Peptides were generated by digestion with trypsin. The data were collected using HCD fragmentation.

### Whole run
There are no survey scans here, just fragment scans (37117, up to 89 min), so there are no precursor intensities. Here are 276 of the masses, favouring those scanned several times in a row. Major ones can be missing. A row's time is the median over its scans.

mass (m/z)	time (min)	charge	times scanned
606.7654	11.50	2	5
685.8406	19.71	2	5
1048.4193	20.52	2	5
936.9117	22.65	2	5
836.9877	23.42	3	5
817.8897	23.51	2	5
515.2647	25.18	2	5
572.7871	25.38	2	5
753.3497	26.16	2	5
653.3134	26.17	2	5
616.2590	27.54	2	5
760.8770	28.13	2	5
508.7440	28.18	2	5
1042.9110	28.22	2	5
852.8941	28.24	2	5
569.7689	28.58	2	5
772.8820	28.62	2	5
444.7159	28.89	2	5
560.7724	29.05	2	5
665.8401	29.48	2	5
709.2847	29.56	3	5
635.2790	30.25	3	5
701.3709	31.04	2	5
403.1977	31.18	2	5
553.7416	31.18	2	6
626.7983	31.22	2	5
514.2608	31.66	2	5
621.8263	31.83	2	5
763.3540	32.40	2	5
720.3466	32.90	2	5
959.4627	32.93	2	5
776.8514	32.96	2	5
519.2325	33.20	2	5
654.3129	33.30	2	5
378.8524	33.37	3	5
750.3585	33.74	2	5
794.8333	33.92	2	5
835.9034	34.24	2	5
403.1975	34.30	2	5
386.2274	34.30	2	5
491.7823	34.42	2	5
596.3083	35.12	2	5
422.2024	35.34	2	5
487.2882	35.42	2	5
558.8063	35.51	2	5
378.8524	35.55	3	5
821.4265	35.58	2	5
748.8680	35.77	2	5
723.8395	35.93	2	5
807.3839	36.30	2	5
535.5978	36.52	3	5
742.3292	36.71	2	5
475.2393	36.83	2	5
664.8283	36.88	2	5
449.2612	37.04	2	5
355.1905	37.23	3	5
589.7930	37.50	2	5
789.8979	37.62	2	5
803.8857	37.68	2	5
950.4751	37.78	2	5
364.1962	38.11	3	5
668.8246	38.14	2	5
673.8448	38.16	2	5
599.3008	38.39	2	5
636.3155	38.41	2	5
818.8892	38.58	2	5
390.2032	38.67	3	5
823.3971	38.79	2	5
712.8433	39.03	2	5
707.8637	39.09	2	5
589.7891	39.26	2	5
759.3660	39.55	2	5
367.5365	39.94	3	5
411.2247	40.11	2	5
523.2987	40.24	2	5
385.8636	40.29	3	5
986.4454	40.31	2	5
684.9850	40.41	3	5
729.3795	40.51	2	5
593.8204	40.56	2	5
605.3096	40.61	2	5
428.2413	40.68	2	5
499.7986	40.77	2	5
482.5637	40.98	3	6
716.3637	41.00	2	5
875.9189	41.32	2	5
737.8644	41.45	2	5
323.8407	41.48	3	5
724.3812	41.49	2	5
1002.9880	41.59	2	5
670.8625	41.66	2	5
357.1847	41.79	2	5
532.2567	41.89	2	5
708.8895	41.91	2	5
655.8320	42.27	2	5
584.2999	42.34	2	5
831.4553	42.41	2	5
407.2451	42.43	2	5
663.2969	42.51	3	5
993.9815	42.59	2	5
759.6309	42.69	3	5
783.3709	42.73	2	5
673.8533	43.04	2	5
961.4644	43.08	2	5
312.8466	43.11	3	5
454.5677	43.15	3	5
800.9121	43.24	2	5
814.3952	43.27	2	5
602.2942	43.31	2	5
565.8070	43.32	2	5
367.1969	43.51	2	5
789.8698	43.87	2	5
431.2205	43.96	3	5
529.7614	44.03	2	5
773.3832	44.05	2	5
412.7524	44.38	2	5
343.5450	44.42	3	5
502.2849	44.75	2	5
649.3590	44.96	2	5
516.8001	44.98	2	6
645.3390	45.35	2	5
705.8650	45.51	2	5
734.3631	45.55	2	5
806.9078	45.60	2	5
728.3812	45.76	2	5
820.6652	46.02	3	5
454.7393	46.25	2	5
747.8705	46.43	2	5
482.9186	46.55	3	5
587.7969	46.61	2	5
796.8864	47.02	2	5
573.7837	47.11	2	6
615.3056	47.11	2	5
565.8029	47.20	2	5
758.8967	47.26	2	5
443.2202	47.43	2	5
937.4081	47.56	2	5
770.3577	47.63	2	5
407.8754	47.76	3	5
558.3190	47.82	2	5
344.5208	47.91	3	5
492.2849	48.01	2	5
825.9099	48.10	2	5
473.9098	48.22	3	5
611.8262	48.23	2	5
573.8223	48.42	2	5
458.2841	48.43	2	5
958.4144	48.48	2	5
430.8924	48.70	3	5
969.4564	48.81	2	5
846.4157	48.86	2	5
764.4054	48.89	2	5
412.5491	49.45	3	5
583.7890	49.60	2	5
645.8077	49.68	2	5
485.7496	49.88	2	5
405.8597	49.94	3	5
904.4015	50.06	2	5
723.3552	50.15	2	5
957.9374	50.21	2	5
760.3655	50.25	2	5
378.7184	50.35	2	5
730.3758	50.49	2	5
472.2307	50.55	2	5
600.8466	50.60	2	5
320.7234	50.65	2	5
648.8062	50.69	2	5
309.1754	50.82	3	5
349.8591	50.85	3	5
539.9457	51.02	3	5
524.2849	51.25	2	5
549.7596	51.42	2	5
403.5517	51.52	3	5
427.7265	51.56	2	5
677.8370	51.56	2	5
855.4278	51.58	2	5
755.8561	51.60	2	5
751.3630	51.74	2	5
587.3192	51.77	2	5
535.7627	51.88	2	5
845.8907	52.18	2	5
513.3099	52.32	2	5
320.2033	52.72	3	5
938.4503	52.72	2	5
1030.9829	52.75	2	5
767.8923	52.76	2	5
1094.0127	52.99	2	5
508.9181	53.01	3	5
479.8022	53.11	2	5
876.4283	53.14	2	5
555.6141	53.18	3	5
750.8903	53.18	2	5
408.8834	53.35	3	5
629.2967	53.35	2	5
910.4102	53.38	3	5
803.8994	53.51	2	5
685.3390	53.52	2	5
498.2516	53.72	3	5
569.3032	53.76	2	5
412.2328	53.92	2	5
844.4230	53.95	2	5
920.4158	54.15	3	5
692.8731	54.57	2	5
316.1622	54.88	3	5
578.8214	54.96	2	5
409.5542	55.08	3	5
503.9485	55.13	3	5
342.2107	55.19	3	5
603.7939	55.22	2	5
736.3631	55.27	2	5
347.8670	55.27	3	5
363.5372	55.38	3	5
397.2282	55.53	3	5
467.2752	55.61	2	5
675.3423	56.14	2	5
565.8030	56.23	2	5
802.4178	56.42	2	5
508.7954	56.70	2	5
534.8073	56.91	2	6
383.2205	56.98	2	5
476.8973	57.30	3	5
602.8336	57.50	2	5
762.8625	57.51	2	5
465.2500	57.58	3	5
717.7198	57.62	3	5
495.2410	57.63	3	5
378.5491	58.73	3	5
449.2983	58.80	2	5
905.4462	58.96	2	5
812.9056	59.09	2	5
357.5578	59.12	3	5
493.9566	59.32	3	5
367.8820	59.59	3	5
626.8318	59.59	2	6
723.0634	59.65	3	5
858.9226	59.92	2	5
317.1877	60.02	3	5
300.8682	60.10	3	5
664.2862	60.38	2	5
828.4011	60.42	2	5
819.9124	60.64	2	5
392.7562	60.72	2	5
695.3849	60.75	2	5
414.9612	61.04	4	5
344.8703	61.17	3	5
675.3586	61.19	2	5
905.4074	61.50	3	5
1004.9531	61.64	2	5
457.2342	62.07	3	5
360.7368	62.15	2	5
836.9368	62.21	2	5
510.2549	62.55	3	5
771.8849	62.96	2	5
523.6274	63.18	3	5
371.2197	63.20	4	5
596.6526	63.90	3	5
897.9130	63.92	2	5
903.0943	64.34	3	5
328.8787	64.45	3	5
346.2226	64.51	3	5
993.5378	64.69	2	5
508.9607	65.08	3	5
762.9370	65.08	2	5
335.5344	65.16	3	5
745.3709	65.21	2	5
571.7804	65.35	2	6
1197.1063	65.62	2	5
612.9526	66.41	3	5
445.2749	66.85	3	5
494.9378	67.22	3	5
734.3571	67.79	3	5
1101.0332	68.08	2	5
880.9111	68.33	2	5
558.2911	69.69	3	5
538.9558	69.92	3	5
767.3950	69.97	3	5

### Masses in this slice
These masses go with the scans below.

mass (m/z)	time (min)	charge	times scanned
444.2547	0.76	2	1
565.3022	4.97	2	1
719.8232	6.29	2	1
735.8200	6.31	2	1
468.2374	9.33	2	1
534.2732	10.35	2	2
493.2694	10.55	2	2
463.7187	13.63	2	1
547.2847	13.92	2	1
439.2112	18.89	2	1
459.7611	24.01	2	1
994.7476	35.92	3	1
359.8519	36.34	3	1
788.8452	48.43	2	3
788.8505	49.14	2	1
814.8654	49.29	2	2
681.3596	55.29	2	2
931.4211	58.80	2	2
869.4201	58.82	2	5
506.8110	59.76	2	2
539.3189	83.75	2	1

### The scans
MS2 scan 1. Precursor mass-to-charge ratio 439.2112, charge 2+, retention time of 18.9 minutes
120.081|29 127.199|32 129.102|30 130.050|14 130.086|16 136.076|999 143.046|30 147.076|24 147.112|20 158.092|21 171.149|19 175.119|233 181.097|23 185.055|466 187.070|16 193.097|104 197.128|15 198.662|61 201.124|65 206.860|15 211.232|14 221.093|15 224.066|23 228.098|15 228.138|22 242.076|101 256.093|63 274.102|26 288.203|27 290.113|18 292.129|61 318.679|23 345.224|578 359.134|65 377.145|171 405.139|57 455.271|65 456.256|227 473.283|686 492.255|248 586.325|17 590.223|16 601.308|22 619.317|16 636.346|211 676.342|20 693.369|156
Peptide candidates: {"EGSMGQLR": "40%", "SADMANLR": "25%"}
Annotated peaks (top candidate):
175.119,y1
288.203,y2
473.283,y4
187.070,b2
274.102,b3
590.223,b6
158.092,y1-NH3
455.271,y4-H2O
456.256,y4-NH3
256.093,b3-H2O

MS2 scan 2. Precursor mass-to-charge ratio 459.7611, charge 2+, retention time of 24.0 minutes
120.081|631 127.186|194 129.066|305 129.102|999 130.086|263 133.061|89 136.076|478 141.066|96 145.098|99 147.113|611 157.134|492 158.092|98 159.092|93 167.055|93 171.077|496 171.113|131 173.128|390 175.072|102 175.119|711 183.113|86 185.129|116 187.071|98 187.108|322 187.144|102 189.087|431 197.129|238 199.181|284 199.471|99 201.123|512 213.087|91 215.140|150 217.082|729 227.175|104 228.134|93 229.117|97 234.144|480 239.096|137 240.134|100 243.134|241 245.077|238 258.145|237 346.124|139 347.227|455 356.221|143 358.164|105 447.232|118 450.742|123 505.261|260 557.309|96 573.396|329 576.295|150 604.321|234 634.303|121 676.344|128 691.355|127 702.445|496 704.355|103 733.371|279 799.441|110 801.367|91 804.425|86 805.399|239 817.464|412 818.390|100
Peptide candidates: {"TDELILSK": "99%"}
Annotated peaks:
147.113,y1
234.144,y2
347.227,y3
573.396,y5
702.445,y6
817.464,y7
217.082,b2
346.124,b3
129.102,y1-H2O
130.086,y1-NH3
189.087,a2

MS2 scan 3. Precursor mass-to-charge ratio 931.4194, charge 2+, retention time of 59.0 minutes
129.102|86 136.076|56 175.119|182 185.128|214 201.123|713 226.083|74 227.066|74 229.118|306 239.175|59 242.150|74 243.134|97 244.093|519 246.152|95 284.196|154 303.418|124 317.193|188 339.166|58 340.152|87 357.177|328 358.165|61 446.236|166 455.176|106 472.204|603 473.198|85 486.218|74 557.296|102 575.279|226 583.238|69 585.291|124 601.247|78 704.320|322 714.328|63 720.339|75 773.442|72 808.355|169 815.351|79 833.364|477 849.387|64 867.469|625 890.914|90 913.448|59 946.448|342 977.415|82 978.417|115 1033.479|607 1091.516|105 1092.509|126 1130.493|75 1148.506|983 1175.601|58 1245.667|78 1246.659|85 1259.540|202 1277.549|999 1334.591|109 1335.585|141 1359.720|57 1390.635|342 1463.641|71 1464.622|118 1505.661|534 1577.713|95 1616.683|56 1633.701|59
Peptide candidates: {"DIQDLEDSLEEEEAAR": "99%"}
Annotated peaks:
175.119,y1
317.193,y3
446.236,y4
575.279,y5
704.320,y6
833.364,y7
946.448,y8
1033.479,y9
1148.506,y10
1277.549,y11
1390.635,y12
1505.661,y13
229.118,b2
357.177,b3
472.204,b4
585.291,b5
714.328,b6
1616.683,b14
815.351,y7-H2O
1130.493,y10-H2O
1259.540,y11-H2O
808.355,y14-H2O 2+
339.166,b3-H2O
340.152,b3-NH3
455.176,b4-NH3
201.123,a2
557.296,a5
242.150,internal IQ
243.134,internal LE
244.093,internal QD
486.218,internal QDLE

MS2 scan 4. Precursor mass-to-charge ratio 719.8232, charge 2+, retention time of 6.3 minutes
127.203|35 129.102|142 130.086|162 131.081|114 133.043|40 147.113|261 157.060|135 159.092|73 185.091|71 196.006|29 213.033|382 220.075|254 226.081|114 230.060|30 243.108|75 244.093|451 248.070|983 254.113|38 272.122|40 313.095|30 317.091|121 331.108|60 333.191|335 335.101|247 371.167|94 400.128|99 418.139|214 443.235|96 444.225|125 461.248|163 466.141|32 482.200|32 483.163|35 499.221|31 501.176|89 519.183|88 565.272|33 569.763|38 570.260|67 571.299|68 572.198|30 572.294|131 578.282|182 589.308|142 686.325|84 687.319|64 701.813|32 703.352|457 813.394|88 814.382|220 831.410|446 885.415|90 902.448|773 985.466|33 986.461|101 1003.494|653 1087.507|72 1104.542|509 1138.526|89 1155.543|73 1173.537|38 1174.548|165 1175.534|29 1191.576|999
Peptide candidates: {"SC(cam)STTAQNQQWK": "99%"}
Annotated peaks:
147.113,y1
333.191,y2
461.248,y3
589.308,y4
703.352,y5
831.410,y6
902.448,y7
1003.494,y8
1104.542,y9
1191.576,y10
248.070,b2
335.101,b3
129.102,y1-H2O
130.086,y1-NH3
444.225,y3-NH3
571.299,y4-H2O
686.325,y5-NH3
814.382,y6-NH3
885.415,y7-NH3
986.461,y8-NH3
1087.507,y9-NH3
1174.548,y10-NH3
230.060,b2-H2O
317.091,b3-H2O
418.139,b4-H2O
519.183,b5-H2O
220.075,a2
243.108,internal QN
371.167,internal QNQ
133.043,imm(C(cam))
159.092,imm(W)

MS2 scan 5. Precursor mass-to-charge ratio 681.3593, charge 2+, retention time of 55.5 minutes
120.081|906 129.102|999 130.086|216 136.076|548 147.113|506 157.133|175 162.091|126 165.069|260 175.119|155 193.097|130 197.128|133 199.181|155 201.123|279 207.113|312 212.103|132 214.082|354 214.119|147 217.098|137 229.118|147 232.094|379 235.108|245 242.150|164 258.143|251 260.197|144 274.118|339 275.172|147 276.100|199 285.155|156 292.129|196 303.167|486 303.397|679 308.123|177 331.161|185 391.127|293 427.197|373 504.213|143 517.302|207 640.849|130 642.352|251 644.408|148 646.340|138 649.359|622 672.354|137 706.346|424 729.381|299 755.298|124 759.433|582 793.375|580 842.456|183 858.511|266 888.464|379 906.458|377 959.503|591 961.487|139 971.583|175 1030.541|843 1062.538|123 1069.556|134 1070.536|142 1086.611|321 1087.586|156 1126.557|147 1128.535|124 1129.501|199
Peptide candidates: {"SSGVAAELEEQIK selected as M+1": "90%"}
Annotated peaks:
147.113,y1
260.197,y2
517.302,y4
646.340,y5
888.464,y7
959.503,y8
1030.541,y9
232.094,b3
331.161,b4
129.102,y1-H2O
130.086,y1-NH3
214.082,b3-H2O
303.167,a4
242.150,internal VAA

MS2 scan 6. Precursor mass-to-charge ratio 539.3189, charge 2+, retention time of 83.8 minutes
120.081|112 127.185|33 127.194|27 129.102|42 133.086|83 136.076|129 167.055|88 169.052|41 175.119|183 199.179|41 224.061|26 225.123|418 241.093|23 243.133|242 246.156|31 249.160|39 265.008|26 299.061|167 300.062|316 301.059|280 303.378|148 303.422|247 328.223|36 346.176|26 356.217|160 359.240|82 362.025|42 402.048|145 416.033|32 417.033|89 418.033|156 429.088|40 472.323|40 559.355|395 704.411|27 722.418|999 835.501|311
Peptide candidates: {"(ac)-SIIYSLIAR": "99%"}
Annotated peaks:
175.119,y1
246.156,y2
359.240,y3
472.323,y4
559.355,y5
722.418,y6
835.501,y7
243.133,b2
356.217,b3
704.411,y6-H2O
225.123,b2-H2O
328.223,a3
136.076,imm(Y)

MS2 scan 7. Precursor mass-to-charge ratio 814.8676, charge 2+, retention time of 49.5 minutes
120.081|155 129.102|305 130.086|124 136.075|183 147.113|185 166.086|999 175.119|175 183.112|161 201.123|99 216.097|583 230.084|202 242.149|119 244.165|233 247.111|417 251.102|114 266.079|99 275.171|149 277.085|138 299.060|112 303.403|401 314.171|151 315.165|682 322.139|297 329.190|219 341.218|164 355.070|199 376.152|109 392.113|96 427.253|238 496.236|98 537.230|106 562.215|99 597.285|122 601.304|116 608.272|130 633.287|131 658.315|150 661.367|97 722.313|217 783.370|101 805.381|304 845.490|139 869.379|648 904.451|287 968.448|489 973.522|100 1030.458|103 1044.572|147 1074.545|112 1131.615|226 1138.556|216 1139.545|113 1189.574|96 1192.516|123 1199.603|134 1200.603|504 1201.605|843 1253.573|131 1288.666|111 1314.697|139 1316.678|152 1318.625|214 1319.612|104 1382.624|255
Peptide candidates: {"VM(ox)EDGLVFNAM(ox)DGAK": "99%"}
Annotated peaks:
147.113,y1
275.171,y3
537.230,y5
608.272,y6
722.313,y7
869.379,y8
968.448,y9
1138.556,y11
1253.573,y12
1382.624,y13
247.111,b2
376.152,b3
129.102,y1-H2O
130.086,y1-NH3
201.123,y2-NH3
658.315,y7-CH4SO
805.381,y8-CH4SO
904.451,y9-CH4SO
1318.625,y13-CH4SO
183.112,b2-CH4SO
597.285,b6-CH4SO
392.113,internal M(ox)ED
120.081,imm(F)

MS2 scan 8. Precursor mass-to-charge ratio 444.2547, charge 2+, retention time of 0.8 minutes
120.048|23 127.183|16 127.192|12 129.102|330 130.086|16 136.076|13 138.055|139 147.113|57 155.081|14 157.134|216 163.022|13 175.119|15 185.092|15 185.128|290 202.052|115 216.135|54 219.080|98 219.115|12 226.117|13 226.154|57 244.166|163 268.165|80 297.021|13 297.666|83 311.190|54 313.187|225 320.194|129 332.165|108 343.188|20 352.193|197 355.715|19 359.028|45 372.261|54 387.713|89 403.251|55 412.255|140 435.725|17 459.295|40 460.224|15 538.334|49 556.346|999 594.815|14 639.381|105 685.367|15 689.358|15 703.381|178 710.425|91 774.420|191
Peptide candidates: {"IAM(ox)PSKPK": "99%"}
Annotated peaks:
147.113,y1
244.166,y2
372.261,y3
459.295,y4
556.346,y5
703.381,y6
352.193,y6 2+
774.420,y7
387.713,y7 2+
185.128,b2
332.165,b3
129.102,y1-H2O
130.086,y1-NH3
226.154,y2-H2O
538.334,y5-H2O
639.381,y6-CH4SO
685.367,y6-H2O
320.194,y6-CH4SO 2+
343.188,y6-H2O 2+
710.425,y7-CH4SO
355.715,y7-CH4SO 2+
268.165,b3-CH4SO
157.134,a2
412.255,parent-CH4SO 2+
185.092,internal PS
216.135,internal SK
219.080,internal AM(ox)
313.187,internal PSK
460.224,internal M(ox)PSK

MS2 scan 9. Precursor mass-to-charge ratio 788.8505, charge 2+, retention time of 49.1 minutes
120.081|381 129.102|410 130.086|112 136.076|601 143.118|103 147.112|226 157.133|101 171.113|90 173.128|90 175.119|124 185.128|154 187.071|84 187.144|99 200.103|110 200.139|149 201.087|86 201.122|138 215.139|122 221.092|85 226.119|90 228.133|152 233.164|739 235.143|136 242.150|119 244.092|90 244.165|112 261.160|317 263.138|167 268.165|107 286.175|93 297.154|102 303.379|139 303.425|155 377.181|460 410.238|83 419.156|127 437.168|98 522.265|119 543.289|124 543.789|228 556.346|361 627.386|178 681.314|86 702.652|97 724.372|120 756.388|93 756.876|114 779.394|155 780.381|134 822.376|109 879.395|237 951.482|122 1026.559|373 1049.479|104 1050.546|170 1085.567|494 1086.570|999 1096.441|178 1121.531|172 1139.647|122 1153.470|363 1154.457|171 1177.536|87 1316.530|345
Peptide candidates: {"FIYGGC(cam)GGNENNFK": "99%"}
Annotated peaks:
147.112,y1
522.265,y4
822.376,y7
879.395,y8
1096.441,y10
1153.470,y11
1316.530,y12
261.160,b2
129.102,y1-H2O
130.086,y1-NH3
233.164,a2
120.081,imm(F)
136.076,imm(Y)

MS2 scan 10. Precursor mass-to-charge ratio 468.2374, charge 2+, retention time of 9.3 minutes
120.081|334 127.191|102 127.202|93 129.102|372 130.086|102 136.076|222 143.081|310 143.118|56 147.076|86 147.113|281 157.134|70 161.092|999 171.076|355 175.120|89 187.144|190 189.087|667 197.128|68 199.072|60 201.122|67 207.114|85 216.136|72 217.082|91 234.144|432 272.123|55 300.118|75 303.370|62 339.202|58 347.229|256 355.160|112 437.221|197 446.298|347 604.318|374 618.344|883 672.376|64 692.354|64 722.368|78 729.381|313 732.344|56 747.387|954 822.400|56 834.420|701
Peptide candidates: {"TSEGDVLSK": "99%"}
Annotated peaks:
147.113,y1
234.144,y2
347.229,y3
446.298,y4
618.344,y6
747.387,y7
834.420,y8
189.087,b2
129.102,y1-H2O
130.086,y1-NH3
216.136,y2-H2O
729.381,y7-H2O
171.076,b2-H2O
300.118,b3-H2O
161.092,a2
199.072,internal SE-H2O
201.122,internal LS
217.082,internal SE
272.123,internal GDV

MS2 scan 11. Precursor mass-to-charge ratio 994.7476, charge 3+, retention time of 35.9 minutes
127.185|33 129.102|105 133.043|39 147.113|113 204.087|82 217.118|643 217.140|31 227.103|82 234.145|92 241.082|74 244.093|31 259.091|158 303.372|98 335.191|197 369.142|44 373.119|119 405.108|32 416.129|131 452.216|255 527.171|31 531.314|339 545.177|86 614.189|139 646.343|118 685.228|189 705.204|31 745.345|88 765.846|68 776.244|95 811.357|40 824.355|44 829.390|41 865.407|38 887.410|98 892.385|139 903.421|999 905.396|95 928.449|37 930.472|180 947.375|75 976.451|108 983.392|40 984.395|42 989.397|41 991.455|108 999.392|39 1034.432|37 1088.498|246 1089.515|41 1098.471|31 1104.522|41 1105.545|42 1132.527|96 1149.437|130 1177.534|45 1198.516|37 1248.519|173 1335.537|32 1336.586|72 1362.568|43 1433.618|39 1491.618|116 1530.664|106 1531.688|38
Peptide candidates: {"KANSNTEC(cam)EDVNEC(cam)NQGQPC(cam)DPVTSK selected as M+1": "90%", "KANSNTEC(cam)EDVNEC(cam)N(deam)QGQPC(cam)DPVTSK": "5%"}
Annotated peaks (top candidate):
147.113,y1
234.145,y2
335.191,y3
531.314,y5
646.343,y6
903.421,y8
452.216,y8 2+
1088.498,y10
745.345,b7
905.396,b8
1034.432,b9
1149.437,b10
1248.519,b11
1362.568,b12
1491.618,b13
947.375,b16 2+
129.102,y1-H2O
217.118,y2-NH3
244.093,internal NE
373.119,internal PC(cam)D
405.108,internal C(cam)ED
133.043,imm(C(cam))

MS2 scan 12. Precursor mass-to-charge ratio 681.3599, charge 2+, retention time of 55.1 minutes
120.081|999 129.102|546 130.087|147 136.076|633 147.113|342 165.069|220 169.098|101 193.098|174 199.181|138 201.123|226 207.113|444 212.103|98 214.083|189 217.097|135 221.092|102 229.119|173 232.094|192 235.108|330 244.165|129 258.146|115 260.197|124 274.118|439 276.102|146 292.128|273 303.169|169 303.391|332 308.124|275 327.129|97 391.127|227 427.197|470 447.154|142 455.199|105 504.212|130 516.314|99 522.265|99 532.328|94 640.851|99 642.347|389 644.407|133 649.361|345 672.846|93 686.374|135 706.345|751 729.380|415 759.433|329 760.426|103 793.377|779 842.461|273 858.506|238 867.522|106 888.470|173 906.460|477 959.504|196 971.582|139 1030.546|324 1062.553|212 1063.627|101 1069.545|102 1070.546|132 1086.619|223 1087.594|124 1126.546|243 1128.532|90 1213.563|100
Peptide candidates: {"SSGVAAELEEQIK selected as M+1": "90%"}
Annotated peaks:
147.113,y1
260.197,y2
759.433,y6
888.470,y7
959.504,y8
1030.546,y9
232.094,b3
129.102,y1-H2O
130.087,y1-NH3
214.083,b3-H2O

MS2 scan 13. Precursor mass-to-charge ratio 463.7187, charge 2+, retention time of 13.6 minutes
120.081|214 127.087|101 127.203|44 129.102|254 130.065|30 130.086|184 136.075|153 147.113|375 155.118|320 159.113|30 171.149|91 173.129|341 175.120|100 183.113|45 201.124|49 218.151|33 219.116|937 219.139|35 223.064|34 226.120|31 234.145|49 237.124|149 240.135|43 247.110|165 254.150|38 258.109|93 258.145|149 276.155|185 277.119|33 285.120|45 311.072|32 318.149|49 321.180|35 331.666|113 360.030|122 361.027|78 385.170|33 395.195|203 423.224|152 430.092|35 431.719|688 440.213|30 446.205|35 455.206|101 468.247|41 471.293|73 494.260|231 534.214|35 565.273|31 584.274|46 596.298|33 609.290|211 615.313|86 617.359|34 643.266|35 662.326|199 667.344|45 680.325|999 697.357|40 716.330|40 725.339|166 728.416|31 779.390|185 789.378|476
Peptide candidates: {"M(ox)VADAFEK": "99%"}
Annotated peaks:
147.113,y1
276.155,y2
423.224,y3
494.260,y4
609.290,y5
680.325,y6
779.390,y7
247.110,b2
318.149,b3
129.102,y1-H2O
130.086,y1-NH3
258.145,y2-H2O
183.113,b2-CH4SO
254.150,b3-CH4SO
440.213,b5-CH4SO
219.116,a2
431.719,parent-CH4SO 2+
455.206,parent-NH3 2+
258.109,internal ADA
277.119,internal FE
120.081,imm(F)

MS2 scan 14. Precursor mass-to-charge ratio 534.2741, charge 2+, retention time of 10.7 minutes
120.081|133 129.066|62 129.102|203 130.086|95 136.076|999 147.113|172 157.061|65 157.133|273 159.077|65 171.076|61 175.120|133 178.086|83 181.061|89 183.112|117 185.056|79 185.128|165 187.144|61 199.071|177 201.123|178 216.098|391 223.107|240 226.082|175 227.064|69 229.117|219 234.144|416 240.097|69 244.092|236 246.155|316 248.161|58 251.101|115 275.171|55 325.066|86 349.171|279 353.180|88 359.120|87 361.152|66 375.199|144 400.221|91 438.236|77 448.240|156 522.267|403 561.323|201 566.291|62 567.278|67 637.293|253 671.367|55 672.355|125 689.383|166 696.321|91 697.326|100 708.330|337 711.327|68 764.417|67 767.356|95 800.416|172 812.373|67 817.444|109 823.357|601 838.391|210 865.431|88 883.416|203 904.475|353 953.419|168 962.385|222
Peptide candidates: {"YSQQLVDSK": "99%"}
Annotated peaks:
147.113,y1
234.144,y2
349.171,y3
448.240,y4
561.323,y5
689.383,y6
817.444,y7
904.475,y8
251.101,b2
129.102,y1-H2O
130.086,y1-NH3
671.367,y6-H2O
672.355,y6-NH3
800.416,y7-NH3
400.221,y7-H2O 2+
361.152,b3-H2O
223.107,a2
136.076,imm(Y)

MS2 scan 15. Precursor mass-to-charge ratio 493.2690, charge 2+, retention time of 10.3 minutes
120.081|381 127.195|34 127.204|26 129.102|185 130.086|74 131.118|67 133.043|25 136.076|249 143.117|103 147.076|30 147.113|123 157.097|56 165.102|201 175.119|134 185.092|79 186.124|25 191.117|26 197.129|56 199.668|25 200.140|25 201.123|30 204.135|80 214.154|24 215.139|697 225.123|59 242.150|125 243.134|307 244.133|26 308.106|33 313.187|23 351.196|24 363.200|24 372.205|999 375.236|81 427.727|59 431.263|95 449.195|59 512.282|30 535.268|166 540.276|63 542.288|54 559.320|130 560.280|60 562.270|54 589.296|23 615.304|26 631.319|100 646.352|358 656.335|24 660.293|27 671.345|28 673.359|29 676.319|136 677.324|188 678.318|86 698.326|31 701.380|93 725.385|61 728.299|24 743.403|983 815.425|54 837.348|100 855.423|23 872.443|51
Peptide candidates: {"LEPSQGGIGK": "99%"}
Annotated peaks:
147.113,y1
204.135,y2
431.263,y5
559.320,y6
646.352,y7
743.403,y8
372.205,y8 2+
872.443,y9
243.134,b2
129.102,y1-H2O
130.086,y1-NH3
186.124,y2-H2O
542.288,y6-NH3
363.200,y8-H2O 2+
855.423,y9-NH3
427.727,y9-H2O 2+
225.123,b2-H2O
215.139,a2
157.097,internal PS-CO
185.092,internal PS
540.276,internal PSQGGI

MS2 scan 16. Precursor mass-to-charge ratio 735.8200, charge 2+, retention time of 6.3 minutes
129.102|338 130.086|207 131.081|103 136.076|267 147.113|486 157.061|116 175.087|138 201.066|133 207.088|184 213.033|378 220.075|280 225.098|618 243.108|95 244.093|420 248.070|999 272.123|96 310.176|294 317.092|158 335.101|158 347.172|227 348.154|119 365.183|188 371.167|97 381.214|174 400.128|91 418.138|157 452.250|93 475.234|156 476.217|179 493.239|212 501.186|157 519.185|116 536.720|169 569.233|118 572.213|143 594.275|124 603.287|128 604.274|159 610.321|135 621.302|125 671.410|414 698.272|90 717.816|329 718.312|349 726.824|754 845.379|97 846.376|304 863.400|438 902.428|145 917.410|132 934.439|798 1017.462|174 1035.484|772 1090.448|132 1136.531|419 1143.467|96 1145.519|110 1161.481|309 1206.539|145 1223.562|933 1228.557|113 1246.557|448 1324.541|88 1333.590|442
Compared with scan 4, the neutral mass is about 31.99 Da heavier. Shared peaks include that scan's b2, b3 and y1. Moved by the same mass: that scan's y2 to 365.183, y3 to 493.239, y4 to 621.302, y6 to 863.400, y7 to 934.439.
Peptide candidates: {"SC(cam)STTAQNQQW(diox)K": "90%"}
Annotated peaks:
147.113,y1
365.183,y2
493.239,y3
621.302,y4
863.400,y6
934.439,y7
1035.484,y8
1136.531,y9
1223.562,y10
248.070,b2
335.101,b3
129.102,y1-H2O
130.086,y1-NH3
347.172,y2-H2O
348.154,y2-NH3
476.217,y3-NH3
604.274,y4-NH3
718.312,y5-NH3
846.376,y6-NH3
917.410,y7-NH3
1206.539,y10-NH3
603.287,y10-H2O 2+
317.092,b3-H2O
418.138,b4-H2O
519.185,b5-H2O
220.075,a2
243.108,internal QN
371.167,internal QNQ

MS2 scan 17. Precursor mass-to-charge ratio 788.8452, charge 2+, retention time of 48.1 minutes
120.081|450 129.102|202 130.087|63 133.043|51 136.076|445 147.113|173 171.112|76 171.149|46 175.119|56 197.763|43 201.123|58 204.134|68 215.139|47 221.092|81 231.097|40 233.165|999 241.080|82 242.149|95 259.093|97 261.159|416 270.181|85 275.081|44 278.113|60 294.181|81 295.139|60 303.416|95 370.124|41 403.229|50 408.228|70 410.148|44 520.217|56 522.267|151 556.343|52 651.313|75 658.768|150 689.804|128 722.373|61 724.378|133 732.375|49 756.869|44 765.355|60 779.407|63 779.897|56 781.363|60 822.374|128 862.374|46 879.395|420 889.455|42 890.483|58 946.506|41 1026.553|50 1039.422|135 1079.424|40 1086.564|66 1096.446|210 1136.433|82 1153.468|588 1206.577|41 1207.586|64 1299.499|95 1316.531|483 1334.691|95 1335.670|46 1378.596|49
Same precursor as scan 9. The peaks in common include scan 9's b2, y1, y4, y7, y8, y10, y11 and y12.
Peptide candidates: {"FIYGGC(cam)GGNENNFK": "99%"}
Annotated peaks:
147.113,y1
294.181,y2
408.228,y3
522.267,y4
651.313,y5
765.355,y6
822.374,y7
879.395,y8
1039.422,y9
520.217,y9 2+
1096.446,y10
1153.468,y11
1316.531,y12
658.768,y12 2+
261.159,b2
129.102,y1-H2O
130.087,y1-NH3
862.374,y8-NH3
1079.424,y10-NH3
1136.433,y11-NH3
1299.499,y12-NH3
233.165,a2
221.092,internal YG
275.081,internal GGC(cam)
278.113,internal YGG
120.081,imm(F)
133.043,imm(C(cam))
136.076,imm(Y)

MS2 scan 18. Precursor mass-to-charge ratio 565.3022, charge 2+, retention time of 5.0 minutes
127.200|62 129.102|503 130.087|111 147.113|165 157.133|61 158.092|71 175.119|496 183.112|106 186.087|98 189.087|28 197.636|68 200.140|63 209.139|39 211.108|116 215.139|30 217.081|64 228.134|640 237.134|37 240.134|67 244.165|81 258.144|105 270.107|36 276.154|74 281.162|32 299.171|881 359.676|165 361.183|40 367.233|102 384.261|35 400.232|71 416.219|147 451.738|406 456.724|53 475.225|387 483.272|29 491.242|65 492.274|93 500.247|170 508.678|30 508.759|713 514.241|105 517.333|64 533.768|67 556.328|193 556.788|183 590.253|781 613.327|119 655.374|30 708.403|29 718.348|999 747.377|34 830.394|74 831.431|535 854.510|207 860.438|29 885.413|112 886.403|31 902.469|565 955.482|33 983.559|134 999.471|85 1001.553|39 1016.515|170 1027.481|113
Peptide candidates: {"INALKDNADR": "99%"}
Annotated peaks:
175.119,y1
361.183,y3
475.225,y4
590.253,y5
718.348,y6
359.676,y6 2+
831.431,y7
416.219,y7 2+
902.469,y8
451.738,y8 2+
1016.515,y9
508.759,y9 2+
228.134,b2
299.171,b3
655.374,b6
955.482,b9
158.092,y1-NH3
500.247,y9-NH3 2+
211.108,b2-NH3
281.162,b3-H2O
200.140,a2
556.788,parent-NH3 2+
186.087,internal NA

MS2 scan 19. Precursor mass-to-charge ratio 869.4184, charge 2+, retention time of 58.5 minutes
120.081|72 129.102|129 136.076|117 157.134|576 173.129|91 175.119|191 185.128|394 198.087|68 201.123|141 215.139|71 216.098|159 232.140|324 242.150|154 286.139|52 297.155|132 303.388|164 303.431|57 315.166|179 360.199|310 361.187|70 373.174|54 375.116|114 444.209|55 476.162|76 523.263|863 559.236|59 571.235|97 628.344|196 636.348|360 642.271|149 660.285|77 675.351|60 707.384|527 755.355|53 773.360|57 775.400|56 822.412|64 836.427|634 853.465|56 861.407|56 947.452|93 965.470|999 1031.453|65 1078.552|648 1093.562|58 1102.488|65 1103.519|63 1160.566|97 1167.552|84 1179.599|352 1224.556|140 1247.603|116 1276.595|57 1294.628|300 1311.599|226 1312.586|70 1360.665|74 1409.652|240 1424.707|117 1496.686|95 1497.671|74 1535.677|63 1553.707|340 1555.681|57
Peptide candidates: {"ALGSDDTLEEAIYQGR": "99%"}
Annotated peaks:
175.119,y1
232.140,y2
360.199,y3
523.263,y4
636.348,y5
707.384,y6
836.427,y7
965.470,y8
1078.552,y9
1179.599,y10
1294.628,y11
1409.652,y12
1496.686,y13
1553.707,y14
185.128,b2
242.150,b3
444.209,b5
559.236,b6
660.285,b7
1031.453,b10
1102.488,b11
947.452,y8-H2O
642.271,b7-H2O
755.355,b8-H2O
157.134,a2
215.139,internal TL
373.174,internal LGSD
375.116,internal GSDD
136.076,imm(Y)

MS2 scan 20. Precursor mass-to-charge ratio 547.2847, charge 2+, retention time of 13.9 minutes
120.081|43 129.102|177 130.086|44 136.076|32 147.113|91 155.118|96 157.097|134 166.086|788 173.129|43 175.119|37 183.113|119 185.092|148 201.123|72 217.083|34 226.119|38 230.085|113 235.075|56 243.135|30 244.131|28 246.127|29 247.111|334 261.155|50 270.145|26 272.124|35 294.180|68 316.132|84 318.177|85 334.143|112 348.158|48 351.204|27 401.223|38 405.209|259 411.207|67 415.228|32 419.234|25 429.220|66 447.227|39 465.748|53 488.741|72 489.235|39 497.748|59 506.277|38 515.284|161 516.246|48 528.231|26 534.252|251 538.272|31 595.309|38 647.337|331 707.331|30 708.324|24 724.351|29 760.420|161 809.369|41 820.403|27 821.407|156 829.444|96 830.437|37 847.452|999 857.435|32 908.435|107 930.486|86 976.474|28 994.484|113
Peptide candidates: {"VM(ox)SLIESGNK": "99%"}
Annotated peaks:
147.113,y1
261.155,y2
318.177,y3
405.209,y4
534.252,y5
647.337,y6
760.420,y7
847.452,y8
994.484,y9
497.748,y9 2+
247.111,b2
334.143,b3
447.227,b4
129.102,y1-H2O
130.086,y1-NH3
244.131,y2-NH3
516.246,y5-H2O
829.444,y8-H2O
415.228,y8-H2O 2+
930.486,y9-CH4SO
976.474,y9-H2O
465.748,y9-CH4SO 2+
488.741,y9-H2O 2+
489.235,y9-NH3 2+
183.113,b2-CH4SO
270.145,b3-CH4SO
316.132,b3-H2O
429.220,b4-H2O
419.234,a4
515.284,parent-CH4SO 2+
538.272,parent-H2O 2+
173.129,internal SL-CO
201.123,internal SL
217.083,internal ES
235.075,internal M(ox)S
243.135,internal IE
348.158,internal M(ox)SL

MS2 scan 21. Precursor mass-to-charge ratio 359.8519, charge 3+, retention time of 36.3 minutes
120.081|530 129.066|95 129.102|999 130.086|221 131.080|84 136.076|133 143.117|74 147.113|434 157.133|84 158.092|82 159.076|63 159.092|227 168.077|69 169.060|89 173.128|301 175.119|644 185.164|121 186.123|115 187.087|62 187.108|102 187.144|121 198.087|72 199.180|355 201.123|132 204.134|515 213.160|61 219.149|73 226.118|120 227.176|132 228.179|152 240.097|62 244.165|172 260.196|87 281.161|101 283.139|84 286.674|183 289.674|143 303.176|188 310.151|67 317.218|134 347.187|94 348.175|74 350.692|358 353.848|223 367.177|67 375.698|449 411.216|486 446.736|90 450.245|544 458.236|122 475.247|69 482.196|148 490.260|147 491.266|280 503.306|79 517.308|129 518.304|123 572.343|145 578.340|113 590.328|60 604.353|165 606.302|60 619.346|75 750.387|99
Peptide candidates: {"QQQDM(ox)RKK": "90%"}
Annotated peaks:
147.113,y1
578.340,y4
289.674,y4 2+
347.187,y5 2+
411.216,y6 2+
475.247,y7 2+
129.102,y1-H2O
130.086,y1-NH3
281.161,y4-NH3 2+
240.097,b2-NH3
482.196,b4-H2O
353.848,parent-H2O 3+

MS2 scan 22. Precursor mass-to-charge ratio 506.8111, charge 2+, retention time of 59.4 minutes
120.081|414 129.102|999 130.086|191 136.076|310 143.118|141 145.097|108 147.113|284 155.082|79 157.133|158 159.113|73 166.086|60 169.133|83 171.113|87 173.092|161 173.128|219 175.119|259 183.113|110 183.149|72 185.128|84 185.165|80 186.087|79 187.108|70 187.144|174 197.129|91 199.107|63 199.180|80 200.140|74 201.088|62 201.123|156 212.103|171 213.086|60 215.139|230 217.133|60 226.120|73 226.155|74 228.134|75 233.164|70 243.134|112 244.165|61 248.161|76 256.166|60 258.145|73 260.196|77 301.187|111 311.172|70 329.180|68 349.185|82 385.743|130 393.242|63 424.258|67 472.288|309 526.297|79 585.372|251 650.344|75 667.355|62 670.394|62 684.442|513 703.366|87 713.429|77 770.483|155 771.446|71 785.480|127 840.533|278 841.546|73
Peptide candidates: {"ATGVVLPLSR": "99%"}
Annotated peaks:
175.119,y1
472.288,y4
585.372,y5
684.442,y6
840.533,y8
173.092,b2
329.180,b4
155.082,b2-H2O
212.103,b3-H2O
311.172,b4-H2O
145.097,a2
301.187,a4
256.166,internal GVV
258.145,internal TGV

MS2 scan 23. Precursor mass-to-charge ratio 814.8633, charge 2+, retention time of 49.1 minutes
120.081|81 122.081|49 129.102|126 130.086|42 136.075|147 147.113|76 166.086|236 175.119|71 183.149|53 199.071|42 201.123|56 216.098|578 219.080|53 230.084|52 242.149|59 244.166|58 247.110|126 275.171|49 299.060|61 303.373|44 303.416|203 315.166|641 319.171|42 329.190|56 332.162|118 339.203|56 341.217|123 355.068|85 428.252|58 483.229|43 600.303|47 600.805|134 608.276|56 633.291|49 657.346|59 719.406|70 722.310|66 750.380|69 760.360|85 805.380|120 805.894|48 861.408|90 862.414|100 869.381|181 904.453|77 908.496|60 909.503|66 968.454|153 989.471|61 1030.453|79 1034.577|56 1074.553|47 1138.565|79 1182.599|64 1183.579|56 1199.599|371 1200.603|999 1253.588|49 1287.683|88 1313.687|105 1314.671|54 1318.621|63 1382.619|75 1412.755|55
The same precursor as scan 7 and at about the same time. Shared peaks include scan 7's y3, y6, y7, y8, y9, y11, y12 and y13.
Peptide candidates: {"VM(ox)EDGLVFNAM(ox)DGAK": "90%"}
Annotated peaks:
147.113,y1
275.171,y3
608.276,y6
722.310,y7
869.381,y8
968.454,y9
1138.565,y11
1253.588,y12
1382.619,y13
247.110,b2
760.360,b7
129.102,y1-H2O
130.086,y1-NH3
201.123,y2-NH3
805.380,y8-CH4SO
904.453,y9-CH4SO
1074.553,y11-CH4SO
1318.621,y13-CH4SO
120.081,imm(F)

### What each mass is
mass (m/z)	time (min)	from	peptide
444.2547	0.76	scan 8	IAM(ox)PSKPK
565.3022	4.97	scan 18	INALKDNADR
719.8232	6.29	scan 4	SC(cam)STTAQNQQWK
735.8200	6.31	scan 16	SC(cam)STTAQNQQW(diox)K
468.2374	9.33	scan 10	TSEGDVLSK
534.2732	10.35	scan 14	YSQQLVDSK
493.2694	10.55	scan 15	LEPSQGGIGK
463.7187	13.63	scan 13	M(ox)VADAFEK
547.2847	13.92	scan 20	VM(ox)SLIESGNK
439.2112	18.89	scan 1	EGSMGQLR (only a guess)
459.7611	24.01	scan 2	TDELILSK
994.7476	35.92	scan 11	KANSNTEC(cam)EDVNEC(cam)NQGQPC(cam)DPVTSK selected as M+1
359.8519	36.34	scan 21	QQQDM(ox)RKK
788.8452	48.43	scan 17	FIYGGC(cam)GGNENNFK
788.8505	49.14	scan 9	FIYGGC(cam)GGNENNFK
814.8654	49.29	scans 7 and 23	VM(ox)EDGLVFNAM(ox)DGAK
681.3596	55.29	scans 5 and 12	SSGVAAELEEQIK selected as M+1
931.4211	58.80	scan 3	DIQDLEDSLEEEEAAR
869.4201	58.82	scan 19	ALGSDDTLEEAIYQGR
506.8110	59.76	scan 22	ATGVVLPLSR
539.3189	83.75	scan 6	(ac)-SIIYSLIAR